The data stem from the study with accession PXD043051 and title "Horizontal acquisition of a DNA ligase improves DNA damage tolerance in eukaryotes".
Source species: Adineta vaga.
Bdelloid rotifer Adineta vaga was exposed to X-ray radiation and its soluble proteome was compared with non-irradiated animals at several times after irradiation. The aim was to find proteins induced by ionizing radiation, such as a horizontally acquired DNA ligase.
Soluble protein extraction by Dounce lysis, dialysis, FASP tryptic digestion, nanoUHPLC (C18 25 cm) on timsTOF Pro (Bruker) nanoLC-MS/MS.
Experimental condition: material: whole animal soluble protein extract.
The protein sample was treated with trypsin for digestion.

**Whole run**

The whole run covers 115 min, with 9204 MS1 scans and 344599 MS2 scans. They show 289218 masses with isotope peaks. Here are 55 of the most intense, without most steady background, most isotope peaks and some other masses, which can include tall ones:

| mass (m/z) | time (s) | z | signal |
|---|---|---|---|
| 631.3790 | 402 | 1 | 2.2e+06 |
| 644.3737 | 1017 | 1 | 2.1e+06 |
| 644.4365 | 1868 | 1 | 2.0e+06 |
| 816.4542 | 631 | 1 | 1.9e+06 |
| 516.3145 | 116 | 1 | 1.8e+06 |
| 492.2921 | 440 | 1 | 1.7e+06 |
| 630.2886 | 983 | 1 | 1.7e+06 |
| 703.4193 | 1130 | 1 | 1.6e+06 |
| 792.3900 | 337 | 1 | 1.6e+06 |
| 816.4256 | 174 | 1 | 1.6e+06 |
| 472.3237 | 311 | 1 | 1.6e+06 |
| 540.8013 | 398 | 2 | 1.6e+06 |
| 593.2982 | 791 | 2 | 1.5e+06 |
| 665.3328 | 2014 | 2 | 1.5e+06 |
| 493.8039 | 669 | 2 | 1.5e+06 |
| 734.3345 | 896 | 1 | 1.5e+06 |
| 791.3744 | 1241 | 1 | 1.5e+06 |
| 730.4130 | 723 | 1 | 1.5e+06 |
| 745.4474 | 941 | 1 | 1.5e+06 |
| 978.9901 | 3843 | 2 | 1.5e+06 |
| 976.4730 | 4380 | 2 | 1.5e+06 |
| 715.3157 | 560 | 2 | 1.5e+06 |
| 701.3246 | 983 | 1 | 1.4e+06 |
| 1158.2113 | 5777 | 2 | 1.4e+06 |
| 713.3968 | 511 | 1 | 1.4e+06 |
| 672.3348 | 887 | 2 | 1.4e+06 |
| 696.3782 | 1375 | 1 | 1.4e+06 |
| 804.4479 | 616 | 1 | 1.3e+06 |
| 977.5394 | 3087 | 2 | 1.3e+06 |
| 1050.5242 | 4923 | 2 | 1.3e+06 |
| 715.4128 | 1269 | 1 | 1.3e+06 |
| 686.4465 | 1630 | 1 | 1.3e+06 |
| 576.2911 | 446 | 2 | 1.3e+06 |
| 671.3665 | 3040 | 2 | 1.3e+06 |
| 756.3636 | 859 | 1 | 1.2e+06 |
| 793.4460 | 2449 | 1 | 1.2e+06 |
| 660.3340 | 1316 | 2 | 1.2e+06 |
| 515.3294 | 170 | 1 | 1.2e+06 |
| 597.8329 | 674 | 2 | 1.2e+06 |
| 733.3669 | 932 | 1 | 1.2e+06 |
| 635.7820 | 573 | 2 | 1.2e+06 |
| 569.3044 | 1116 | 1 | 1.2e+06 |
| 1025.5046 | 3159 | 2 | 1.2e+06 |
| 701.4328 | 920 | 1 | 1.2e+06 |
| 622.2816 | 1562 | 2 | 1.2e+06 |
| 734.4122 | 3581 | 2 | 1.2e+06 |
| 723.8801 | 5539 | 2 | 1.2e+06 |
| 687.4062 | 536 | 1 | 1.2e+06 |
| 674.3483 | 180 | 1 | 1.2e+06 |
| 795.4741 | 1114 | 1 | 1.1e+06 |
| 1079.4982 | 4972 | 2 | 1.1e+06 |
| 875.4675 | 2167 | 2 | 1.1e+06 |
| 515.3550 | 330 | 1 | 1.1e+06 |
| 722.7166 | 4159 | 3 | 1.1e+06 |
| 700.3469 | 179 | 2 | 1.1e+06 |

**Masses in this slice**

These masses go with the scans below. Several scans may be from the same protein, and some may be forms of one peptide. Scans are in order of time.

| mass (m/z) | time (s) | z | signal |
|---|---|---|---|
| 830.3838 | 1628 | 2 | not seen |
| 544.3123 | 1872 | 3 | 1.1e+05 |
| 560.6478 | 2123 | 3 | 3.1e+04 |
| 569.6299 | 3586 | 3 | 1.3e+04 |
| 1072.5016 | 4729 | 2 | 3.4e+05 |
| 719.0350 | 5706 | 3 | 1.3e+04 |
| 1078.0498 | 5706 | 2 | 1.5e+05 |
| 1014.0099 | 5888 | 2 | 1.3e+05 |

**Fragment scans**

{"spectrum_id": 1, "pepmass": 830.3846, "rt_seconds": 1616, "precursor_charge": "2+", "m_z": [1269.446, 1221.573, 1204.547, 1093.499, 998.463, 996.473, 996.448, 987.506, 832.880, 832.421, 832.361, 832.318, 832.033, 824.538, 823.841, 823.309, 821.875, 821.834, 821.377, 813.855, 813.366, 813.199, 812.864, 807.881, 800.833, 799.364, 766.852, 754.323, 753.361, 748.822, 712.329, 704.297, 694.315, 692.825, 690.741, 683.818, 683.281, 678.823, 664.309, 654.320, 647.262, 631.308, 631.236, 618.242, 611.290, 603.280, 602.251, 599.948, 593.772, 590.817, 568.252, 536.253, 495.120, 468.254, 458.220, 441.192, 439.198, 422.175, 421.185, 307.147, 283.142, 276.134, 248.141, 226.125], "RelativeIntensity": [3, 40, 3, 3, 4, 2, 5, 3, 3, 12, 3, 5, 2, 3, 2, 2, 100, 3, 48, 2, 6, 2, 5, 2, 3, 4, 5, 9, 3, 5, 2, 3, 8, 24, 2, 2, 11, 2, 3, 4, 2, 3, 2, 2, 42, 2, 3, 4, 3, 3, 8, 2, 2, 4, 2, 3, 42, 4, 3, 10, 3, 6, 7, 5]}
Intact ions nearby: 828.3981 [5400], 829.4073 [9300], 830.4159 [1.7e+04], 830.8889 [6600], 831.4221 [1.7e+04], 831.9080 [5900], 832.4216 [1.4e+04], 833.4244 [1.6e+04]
ID: QFYPQGK[+57.0215]ADNFC[+57.0215]K
Reliability: 75%
From: a variant or close relative of EF-hand domain-containing protein (EDS130_LOCUS14617, A0A814GFD7, Adineta ricciae), if the peptide is right
Ion assignments: {"248.141": "a2", "276.134": "b2", "283.142": "internal-PQG", "307.147": "y2", "421.185": "b3-H2O", "422.175": "b3-NH3", "439.198": "b3", "536.253": "b4", "568.252": "y4", "611.290": "y10²⁺", "654.320": "internal-PQGK[+57.0215]AD", "664.309": "b5", "683.281": "y5", "683.818": "y11-H2O²⁺", "692.825": "y11²⁺", "704.297": "b6-NH3", "748.822": "b12-NH3²⁺", "754.323": "y6", "821.377": "precursor-H2O²⁺", "821.875": "precursor-NH3²⁺", "996.448": "y8", "1204.547": "y10-NH3", "1221.573": "y10"}

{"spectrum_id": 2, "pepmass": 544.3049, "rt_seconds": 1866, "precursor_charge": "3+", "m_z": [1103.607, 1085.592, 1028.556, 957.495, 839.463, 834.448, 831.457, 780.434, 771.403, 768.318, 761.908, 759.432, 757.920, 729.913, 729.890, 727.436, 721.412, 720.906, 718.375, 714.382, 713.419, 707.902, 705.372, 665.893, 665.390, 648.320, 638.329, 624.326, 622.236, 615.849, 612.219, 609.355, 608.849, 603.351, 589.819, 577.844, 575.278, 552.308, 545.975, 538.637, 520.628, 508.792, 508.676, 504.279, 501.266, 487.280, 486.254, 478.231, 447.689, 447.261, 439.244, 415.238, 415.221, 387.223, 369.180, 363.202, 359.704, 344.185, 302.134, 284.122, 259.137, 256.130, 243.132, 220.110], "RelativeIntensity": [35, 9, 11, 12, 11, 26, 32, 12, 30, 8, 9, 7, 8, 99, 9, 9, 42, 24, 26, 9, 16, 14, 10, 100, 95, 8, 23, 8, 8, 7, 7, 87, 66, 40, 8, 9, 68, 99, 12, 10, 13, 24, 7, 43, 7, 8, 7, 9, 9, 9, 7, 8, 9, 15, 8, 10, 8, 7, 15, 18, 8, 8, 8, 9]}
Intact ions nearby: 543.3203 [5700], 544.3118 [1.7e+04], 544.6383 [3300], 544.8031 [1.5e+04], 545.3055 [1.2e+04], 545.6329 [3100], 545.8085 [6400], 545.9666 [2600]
ID: ATEIISK[+57.0215]LDVGGDKK
Reliability: 90%
From: a variant or close relative of EF-hand domain-containing protein (EDS130_LOCUS14617, A0A814GFD7, Adineta ricciae)
Ion assignments: {"284.122": "b3-H2O", "302.134": "b3", "344.185": "internal-TEI", "387.223": "a4", "415.221": "b4", "447.261": "y4", "501.266": "internal-SK[+57.0215]LD", "504.279": "y5", "508.792": "y9²⁺", "520.628": "y14³⁺", "538.637": "precursor-NH3³⁺", "552.308": "y10²⁺", "603.351": "y6", "608.849": "y11²⁺", "609.355": "y11²⁺ M+1", "665.390": "y12²⁺", "665.893": "y12²⁺ M+1", "718.375": "y7", "720.906": "y13-H2O²⁺", "729.913": "y13²⁺", "780.434": "y14²⁺", "831.457": "y8", "1028.556": "b9", "1085.592": "y10-H2O", "1103.607": "y10"}

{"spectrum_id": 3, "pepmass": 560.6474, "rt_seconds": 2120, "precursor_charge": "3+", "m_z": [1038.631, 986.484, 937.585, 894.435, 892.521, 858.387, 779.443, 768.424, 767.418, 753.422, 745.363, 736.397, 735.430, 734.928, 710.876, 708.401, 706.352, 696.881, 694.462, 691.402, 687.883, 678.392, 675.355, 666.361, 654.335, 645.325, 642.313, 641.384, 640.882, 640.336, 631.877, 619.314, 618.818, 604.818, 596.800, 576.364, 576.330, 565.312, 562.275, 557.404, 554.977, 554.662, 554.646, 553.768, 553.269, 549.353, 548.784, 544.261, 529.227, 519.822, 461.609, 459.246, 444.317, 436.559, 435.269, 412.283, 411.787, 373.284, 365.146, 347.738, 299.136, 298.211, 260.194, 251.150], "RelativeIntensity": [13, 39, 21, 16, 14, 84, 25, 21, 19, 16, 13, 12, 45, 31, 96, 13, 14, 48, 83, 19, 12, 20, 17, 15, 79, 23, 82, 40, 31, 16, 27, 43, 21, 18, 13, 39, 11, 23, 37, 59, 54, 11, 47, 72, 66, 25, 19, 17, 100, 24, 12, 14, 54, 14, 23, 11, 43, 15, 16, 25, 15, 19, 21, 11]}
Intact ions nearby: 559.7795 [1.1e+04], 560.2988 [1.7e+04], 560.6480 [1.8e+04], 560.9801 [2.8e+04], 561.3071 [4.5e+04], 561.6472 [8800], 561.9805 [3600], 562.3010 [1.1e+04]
ID: QT[-18.0106]STELTDKHIALLK
Reliability: 75%
Runners-up: QTS[-18.0106]TELTDKHIALLK, probability 5%
From: a variant or close relative of EF-hand domain-containing protein (EDS130_LOCUS14617, A0A814GFD7, Adineta ricciae), if the peptide is right
Ion assignments for the first candidate: {"251.150": "internal-HI", "260.194": "y2", "299.136": "b3", "347.738": "y6²⁺", "373.284": "y3", "411.787": "y7²⁺", "435.269": "internal-HIAL", "444.317": "y4", "519.822": "y9²⁺", "529.227": "b5", "553.269": "b10-H2O²⁺", "553.768": "b10-NH3²⁺", "554.646": "precursor-H2O³⁺", "554.977": "precursor-NH3³⁺", "557.404": "y5", "562.275": "b10²⁺", "576.364": "y10²⁺", "618.818": "b11²⁺", "631.877": "y11-H2O²⁺", "640.882": "y11²⁺", "641.384": "y11²⁺ M+1", "642.313": "b6", "645.325": "b12-H2O²⁺", "654.335": "b12²⁺", "691.402": "y12²⁺", "694.462": "y6", "710.876": "b13²⁺", "734.928": "y13²⁺", "735.430": "y13²⁺ M+1", "767.418": "b14²⁺", "858.387": "b8", "937.585": "y8", "986.484": "b9", "1038.631": "y9"}

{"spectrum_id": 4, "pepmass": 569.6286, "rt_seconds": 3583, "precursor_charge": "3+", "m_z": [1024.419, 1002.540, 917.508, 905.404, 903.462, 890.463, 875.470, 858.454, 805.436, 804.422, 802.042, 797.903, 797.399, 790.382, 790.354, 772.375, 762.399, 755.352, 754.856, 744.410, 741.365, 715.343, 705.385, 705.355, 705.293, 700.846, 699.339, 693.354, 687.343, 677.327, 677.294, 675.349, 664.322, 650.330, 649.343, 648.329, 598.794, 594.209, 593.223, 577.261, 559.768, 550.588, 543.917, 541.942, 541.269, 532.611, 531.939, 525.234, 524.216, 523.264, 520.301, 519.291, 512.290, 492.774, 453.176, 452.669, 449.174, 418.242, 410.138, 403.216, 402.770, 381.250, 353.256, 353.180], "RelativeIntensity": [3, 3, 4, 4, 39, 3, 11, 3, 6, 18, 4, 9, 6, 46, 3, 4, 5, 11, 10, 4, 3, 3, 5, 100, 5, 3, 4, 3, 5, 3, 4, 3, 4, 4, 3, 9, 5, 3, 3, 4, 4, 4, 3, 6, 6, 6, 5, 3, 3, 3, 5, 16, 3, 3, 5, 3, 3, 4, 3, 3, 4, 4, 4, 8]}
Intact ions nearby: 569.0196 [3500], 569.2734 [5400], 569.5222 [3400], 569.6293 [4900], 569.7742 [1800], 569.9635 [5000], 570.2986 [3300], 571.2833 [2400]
ID: LLT[-18.0106]AMYDLVGETDRK
Reliability: 85%
From: a variant or close relative of EF-hand domain-containing protein (EDS130_LOCUS14617, A0A814GFD7, Adineta ricciae)
Ion assignments: {"353.180": "y6²⁺", "353.256": "a4", "381.250": "b4", "410.138": "internal-MYD", "418.242": "y3", "512.290": "b5", "519.291": "y4", "531.939": "y14³⁺", "648.329": "y5", "675.349": "b6", "687.343": "y6-H2O", "699.339": "y12²⁺", "705.355": "y6", "772.375": "b7-H2O", "790.382": "b7", "797.399": "y14²⁺", "797.903": "y14²⁺ M+1", "804.422": "y7", "875.470": "a8", "903.462": "b8", "917.508": "y8", "1002.540": "b9"}

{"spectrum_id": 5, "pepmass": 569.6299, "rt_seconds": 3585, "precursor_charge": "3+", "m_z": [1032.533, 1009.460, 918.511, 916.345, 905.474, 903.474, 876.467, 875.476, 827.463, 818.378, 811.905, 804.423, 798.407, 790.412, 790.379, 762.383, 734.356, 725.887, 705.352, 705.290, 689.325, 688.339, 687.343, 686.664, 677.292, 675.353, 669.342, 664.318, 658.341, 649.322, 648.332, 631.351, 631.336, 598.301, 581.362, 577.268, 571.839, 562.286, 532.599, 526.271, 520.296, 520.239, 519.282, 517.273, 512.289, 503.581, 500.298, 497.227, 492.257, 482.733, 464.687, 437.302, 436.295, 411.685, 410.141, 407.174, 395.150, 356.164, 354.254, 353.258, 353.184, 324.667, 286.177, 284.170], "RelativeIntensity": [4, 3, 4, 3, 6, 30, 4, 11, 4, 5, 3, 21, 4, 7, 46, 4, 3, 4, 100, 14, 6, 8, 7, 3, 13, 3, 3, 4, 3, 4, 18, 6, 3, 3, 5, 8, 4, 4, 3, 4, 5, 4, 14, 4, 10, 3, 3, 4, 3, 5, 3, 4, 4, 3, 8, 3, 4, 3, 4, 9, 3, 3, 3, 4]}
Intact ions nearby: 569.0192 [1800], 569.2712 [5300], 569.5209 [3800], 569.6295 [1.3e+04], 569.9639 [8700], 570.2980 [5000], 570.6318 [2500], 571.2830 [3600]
The same precursor as scan 4 and at about the same time. The peaks in common include that scan's b6, b7, b8, y4, y5, y6, y6²⁺ and y7.
ID: LLT[-18.0106]AMYDLVGETDRK
Reliability: 75%
From: a variant or close relative of EF-hand domain-containing protein (EDS130_LOCUS14617, A0A814GFD7, Adineta ricciae), if the peptide is right
Ion assignments: {"324.667": "y5²⁺", "353.184": "y6²⁺", "410.141": "internal-MYD", "512.289": "b5", "519.282": "y4", "598.301": "y10²⁺", "648.332": "y5", "675.353": "b6", "687.343": "y6-H2O", "705.352": "y6", "762.383": "a7", "790.379": "b7", "804.423": "y7", "903.474": "b8", "1032.533": "y9"}

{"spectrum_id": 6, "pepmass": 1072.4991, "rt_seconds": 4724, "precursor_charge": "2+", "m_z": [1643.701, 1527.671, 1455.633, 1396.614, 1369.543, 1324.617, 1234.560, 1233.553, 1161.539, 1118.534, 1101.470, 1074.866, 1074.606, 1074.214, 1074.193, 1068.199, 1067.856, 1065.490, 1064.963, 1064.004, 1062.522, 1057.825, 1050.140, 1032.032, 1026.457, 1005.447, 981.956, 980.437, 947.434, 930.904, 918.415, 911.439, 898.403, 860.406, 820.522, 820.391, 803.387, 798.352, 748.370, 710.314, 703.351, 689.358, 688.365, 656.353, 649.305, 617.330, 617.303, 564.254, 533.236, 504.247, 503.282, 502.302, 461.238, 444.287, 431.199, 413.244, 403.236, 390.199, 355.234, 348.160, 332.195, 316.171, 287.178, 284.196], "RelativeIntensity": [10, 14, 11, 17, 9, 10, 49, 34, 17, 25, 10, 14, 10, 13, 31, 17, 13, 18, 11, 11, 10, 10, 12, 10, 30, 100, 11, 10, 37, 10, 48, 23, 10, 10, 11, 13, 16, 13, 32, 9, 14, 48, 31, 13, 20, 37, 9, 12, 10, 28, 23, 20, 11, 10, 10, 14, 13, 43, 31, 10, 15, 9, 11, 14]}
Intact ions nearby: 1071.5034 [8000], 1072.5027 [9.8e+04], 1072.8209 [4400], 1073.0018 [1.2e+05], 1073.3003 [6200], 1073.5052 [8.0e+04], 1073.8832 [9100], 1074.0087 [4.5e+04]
ID: LAVAFDMYDISDDGQIDQK
Reliability: 99%
From: a variant or close relative of EF-hand domain-containing protein (EDS130_LOCUS14617, A0A814GFD7, Adineta ricciae)
Ion assignments: {"284.196": "b3", "355.234": "b4", "390.199": "y3", "502.302": "b5", "503.282": "y4", "617.330": "b6", "688.365": "y6", "748.370": "b7", "803.387": "y7", "911.439": "b8", "918.415": "y8", "930.904": "y16²⁺", "980.437": "y17²⁺", "1005.447": "y9", "1026.457": "b9", "1118.534": "y10", "1233.553": "y11", "1234.560": "y11 M+1", "1396.614": "y12", "1527.671": "y13"}

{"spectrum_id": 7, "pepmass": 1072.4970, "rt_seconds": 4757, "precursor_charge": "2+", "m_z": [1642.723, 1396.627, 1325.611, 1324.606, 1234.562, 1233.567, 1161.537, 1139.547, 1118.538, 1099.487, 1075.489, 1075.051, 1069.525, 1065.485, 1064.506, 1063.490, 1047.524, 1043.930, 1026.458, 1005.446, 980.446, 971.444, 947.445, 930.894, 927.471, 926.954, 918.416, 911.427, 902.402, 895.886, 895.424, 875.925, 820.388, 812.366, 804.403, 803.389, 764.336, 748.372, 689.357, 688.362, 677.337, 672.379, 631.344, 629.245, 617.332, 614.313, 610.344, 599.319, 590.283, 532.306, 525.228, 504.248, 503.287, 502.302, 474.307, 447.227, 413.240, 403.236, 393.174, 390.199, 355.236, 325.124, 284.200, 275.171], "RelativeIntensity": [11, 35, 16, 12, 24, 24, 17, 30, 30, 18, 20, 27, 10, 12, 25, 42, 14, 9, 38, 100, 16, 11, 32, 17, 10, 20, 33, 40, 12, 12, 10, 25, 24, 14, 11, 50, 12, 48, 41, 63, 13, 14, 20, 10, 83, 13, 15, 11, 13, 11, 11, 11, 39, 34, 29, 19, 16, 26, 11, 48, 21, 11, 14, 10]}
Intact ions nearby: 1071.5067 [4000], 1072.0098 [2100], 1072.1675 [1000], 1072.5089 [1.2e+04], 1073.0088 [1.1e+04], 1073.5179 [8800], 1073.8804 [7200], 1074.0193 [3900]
Same precursor as scan 6. Recurring here: scan 6's y7, y8, y9, y10, y11, y12, y16²⁺ and y17²⁺.
ID: LAVAFDMYDISDDGQIDQK
Reliability: 99%
From: a variant or close relative of EF-hand domain-containing protein (EDS130_LOCUS14617, A0A814GFD7, Adineta ricciae)
Ion assignments: {"275.171": "y2", "284.200": "b3", "355.236": "b4", "390.199": "y3", "474.307": "a5", "502.302": "b5", "503.287": "y4", "599.319": "b6-H2O", "614.313": "y5-NH3", "617.332": "b6", "631.344": "y5", "688.362": "y6", "748.372": "b7", "764.336": "y13²⁺", "803.389": "y7", "911.427": "b8", "918.416": "y8", "930.894": "y16²⁺", "971.444": "y17-H2O²⁺", "980.446": "y17²⁺", "1005.446": "y9", "1026.458": "b9", "1063.490": "precursor-H2O²⁺", "1118.538": "y10", "1139.547": "b10", "1233.567": "y11", "1234.562": "y11 M+1", "1396.627": "y12", "1642.723": "y14"}

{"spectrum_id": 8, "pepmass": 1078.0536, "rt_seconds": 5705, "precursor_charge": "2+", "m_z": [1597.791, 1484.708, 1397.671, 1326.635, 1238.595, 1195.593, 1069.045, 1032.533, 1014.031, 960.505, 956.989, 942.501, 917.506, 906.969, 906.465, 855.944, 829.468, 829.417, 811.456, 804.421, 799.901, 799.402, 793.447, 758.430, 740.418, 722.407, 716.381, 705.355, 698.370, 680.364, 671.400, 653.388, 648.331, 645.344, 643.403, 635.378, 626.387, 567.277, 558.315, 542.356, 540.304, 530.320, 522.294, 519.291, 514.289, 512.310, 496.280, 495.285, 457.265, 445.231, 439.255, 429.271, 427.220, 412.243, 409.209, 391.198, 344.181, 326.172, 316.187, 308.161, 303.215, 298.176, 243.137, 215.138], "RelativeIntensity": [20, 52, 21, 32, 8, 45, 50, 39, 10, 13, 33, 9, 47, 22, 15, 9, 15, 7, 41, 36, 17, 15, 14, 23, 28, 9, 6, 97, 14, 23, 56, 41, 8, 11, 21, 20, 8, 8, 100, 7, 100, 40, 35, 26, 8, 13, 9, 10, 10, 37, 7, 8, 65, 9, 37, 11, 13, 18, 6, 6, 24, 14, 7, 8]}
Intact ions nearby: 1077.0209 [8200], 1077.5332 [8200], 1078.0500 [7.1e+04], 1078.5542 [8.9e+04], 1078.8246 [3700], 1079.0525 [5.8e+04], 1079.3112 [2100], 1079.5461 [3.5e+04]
ID: ELTTLISAMYDLVGETDRK
Reliability: 99%
From: a variant or close relative of EF-hand domain-containing protein (EDS130_LOCUS14617, A0A814GFD7, Adineta ricciae)
Ion assignments: {"215.138": "a2", "243.137": "b2", "303.215": "y2", "316.187": "a3", "326.172": "b3-H2O", "344.181": "b3", "427.220": "b4-H2O", "429.271": "internal-LTTL", "445.231": "b4", "519.291": "y4", "530.320": "a5", "540.304": "b5-H2O", "558.315": "b5", "643.403": "a6", "648.331": "y5", "653.388": "b6-H2O", "671.400": "b6", "705.355": "y6", "740.418": "b7-H2O", "758.430": "b7", "799.402": "y14²⁺", "799.901": "y14²⁺ M+1", "804.421": "y7", "811.456": "b8-H2O", "829.468": "b8", "855.944": "y15²⁺", "906.465": "y16²⁺", "906.969": "y16²⁺ M+1", "917.506": "y8", "942.501": "b9-H2O", "956.989": "y17²⁺", "960.505": "b9", "1032.533": "y9", "1069.045": "precursor-H2O²⁺", "1195.593": "y10", "1238.595": "b11", "1326.635": "y11", "1397.671": "y12", "1484.708": "y13", "1597.791": "y14"}

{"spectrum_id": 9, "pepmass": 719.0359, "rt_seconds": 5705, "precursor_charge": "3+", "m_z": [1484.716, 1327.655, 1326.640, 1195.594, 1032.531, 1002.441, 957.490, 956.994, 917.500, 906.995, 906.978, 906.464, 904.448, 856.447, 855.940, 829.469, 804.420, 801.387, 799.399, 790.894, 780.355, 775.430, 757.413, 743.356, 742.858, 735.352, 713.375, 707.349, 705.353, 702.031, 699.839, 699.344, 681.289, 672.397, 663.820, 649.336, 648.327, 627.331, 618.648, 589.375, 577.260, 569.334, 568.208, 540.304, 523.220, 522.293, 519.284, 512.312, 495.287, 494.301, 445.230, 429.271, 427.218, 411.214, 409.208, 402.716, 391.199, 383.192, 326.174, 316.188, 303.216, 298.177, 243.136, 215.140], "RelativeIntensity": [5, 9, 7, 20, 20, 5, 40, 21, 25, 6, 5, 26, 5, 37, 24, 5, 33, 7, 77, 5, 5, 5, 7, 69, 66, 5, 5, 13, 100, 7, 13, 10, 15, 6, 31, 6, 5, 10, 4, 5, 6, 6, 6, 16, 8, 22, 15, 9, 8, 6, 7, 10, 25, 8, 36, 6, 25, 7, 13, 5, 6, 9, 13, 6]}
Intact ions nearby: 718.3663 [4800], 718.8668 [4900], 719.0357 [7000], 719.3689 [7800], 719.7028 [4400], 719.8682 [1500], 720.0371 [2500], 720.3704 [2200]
Same neutral mass as scan 8, at another charge and at about the same time. The peaks in common include scan 8's y9, y10, y11, y13, y14²⁺, y15²⁺, y16²⁺ and y17²⁺.
ID: ELTTLISAMYDLVGETDRK
Reliability: 99%
From: a variant or close relative of EF-hand domain-containing protein (EDS130_LOCUS14617, A0A814GFD7, Adineta ricciae)
Ion assignments: {"215.140": "a2", "243.136": "b2", "303.216": "y2", "316.188": "a3", "326.174": "b3-H2O", "402.716": "y7²⁺", "427.218": "b4-H2O", "429.271": "internal-LTTL", "445.230": "b4", "519.284": "y4", "523.220": "internal-MYDL", "540.304": "b5-H2O", "648.327": "y5", "663.820": "y11²⁺", "699.344": "y12²⁺", "705.353": "y6", "742.858": "y13²⁺", "743.356": "y13²⁺ M+1", "790.894": "y14-NH3²⁺", "799.399": "y14²⁺", "804.420": "y7", "829.469": "b8", "855.940": "y15²⁺", "856.447": "y15²⁺ M+1", "906.464": "y16²⁺", "917.500": "y8", "956.994": "y17²⁺", "957.490": "y17²⁺ M+1", "1032.531": "y9", "1195.594": "y10", "1326.640": "y11", "1484.716": "y13"}

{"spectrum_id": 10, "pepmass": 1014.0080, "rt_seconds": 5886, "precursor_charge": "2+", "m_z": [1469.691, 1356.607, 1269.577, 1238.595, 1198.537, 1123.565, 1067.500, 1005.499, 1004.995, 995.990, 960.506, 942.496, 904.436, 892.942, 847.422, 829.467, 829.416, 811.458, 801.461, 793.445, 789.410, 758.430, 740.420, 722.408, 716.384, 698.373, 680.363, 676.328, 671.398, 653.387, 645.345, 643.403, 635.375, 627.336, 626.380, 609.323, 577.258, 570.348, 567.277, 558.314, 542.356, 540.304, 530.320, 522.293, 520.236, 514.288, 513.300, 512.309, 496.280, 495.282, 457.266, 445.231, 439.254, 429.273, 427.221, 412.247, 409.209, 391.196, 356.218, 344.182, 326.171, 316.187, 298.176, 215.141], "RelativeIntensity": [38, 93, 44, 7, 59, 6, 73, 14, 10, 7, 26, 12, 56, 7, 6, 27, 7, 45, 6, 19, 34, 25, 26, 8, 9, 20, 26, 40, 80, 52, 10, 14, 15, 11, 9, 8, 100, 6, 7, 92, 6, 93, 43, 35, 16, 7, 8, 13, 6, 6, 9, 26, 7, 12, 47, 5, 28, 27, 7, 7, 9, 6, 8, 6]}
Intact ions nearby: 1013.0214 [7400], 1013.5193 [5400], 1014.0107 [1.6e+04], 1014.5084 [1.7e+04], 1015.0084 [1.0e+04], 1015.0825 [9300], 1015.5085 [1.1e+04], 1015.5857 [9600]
Against scan 9, the neutral mass is about 128.08 Da lighter. The peaks in common include scan 9's b4 and b8. Shifted by that mass: scan 9's y4 to 391.196 (y3 here), y5 to 520.236 (y4 here), y6 to 577.258 (y5 here), y7 to 676.328 (y6 here), y8 to 789.410 (y7 here).
ID: ELTTLISAMYDLVGETDR
Reliability: 99%
From: a variant or close relative of EF-hand domain-containing protein (EDS130_LOCUS14617, A0A814GFD7, Adineta ricciae)
Ion assignments: {"215.141": "a2", "316.187": "a3", "326.171": "b3-H2O", "344.182": "b3", "391.196": "y3", "427.221": "b4-H2O", "429.273": "internal-LTTL", "445.231": "b4", "520.236": "y4", "530.320": "a5", "540.304": "b5-H2O", "558.314": "b5", "577.258": "y5", "643.403": "a6", "653.387": "b6-H2O", "671.398": "b6", "676.328": "y6", "740.420": "b7-H2O", "758.430": "b7", "789.410": "y7", "811.458": "b8-H2O", "829.467": "b8", "892.942": "y16²⁺", "904.436": "y8", "942.496": "b9-H2O", "960.506": "b9", "1004.995": "precursor-H2O²⁺", "1005.499": "precursor-NH3²⁺", "1067.500": "y9", "1123.565": "b10", "1198.537": "y10", "1238.595": "b11", "1269.577": "y11", "1356.607": "y12", "1469.691": "y13"}

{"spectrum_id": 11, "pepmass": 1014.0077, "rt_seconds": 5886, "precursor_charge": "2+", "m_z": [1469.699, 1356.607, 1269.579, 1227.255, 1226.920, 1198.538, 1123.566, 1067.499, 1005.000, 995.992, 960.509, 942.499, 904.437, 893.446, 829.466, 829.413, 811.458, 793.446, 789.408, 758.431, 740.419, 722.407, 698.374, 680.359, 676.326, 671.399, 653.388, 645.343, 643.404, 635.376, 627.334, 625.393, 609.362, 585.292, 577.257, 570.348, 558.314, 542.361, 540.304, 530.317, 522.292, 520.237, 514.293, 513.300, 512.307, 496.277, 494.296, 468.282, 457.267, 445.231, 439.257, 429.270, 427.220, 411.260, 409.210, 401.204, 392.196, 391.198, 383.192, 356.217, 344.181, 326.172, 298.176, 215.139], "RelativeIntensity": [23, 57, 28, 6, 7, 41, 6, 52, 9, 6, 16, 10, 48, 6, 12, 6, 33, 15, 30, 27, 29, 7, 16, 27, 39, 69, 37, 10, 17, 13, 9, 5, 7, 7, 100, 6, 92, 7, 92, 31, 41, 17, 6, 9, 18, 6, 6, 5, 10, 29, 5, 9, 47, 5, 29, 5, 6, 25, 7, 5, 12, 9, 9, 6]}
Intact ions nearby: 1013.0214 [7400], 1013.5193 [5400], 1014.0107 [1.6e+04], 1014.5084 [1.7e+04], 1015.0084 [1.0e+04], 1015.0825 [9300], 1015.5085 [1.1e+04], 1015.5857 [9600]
The same precursor as scan 10 and at about the same time. The peaks in common include scan 10's y6, y7, y8, y9, y10, y11, y12 and y13.
ID: ELTTLISAMYDLVGETDR
Reliability: 99%
From: a variant or close relative of EF-hand domain-containing protein (EDS130_LOCUS14617, A0A814GFD7, Adineta ricciae)
Ion assignments: {"215.139": "a2", "326.172": "b3-H2O", "344.181": "b3", "391.198": "y3", "427.220": "b4-H2O", "429.270": "internal-LTTL", "445.231": "b4", "520.237": "y4", "530.317": "a5", "540.304": "b5-H2O", "558.314": "b5", "577.257": "y5", "643.404": "a6", "653.388": "b6-H2O", "671.399": "b6", "676.326": "y6", "740.419": "b7-H2O", "758.431": "b7", "789.408": "y7", "811.458": "b8-H2O", "829.466": "b8", "904.437": "y8", "942.499": "b9-H2O", "960.509": "b9", "1005.000": "precursor-H2O²⁺", "1067.499": "y9", "1123.566": "b10", "1198.538": "y10", "1269.579": "y11", "1356.607": "y12", "1469.699": "y13"}

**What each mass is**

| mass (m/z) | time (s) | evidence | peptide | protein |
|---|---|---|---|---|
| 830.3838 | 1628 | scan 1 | QFYPQGK[+57.0215]ADNFC[+57.0215]K (uncertain) | a variant or close relative of EF-hand domain-containing protein (A0A814GFD7), if the peptide is right |
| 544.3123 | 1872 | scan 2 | ATEIISK[+57.0215]LDVGGDKK | a variant or close relative of EF-hand domain-containing protein (A0A814GFD7) |
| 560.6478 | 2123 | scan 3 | QT[-18.0106]STELTDKHIALLK (uncertain) | a variant or close relative of EF-hand domain-containing protein (A0A814GFD7), if the peptide is right |
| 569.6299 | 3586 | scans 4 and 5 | LLT[-18.0106]AMYDLVGETDRK | a variant or close relative of EF-hand domain-containing protein (A0A814GFD7) |
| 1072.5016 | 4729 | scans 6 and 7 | LAVAFDMYDISDDGQIDQK | a variant or close relative of EF-hand domain-containing protein (A0A814GFD7) |
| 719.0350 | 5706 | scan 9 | ELTTLISAMYDLVGETDRK | a variant or close relative of EF-hand domain-containing protein (A0A814GFD7) |
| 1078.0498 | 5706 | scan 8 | ELTTLISAMYDLVGETDRK | a variant or close relative of EF-hand domain-containing protein (A0A814GFD7) |
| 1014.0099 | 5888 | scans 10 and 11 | ELTTLISAMYDLVGETDR | a variant or close relative of EF-hand domain-containing protein (A0A814GFD7) |

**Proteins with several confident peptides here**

- Scans 2, 4, 6, 7, 8, 9, 10 and 11: 5 peptides of EF-hand domain-containing protein (EDS130_LOCUS14617, A0A814GFD7, Adineta ricciae) or of its close relatives. Scans 1, 3 and 5 may belong here too.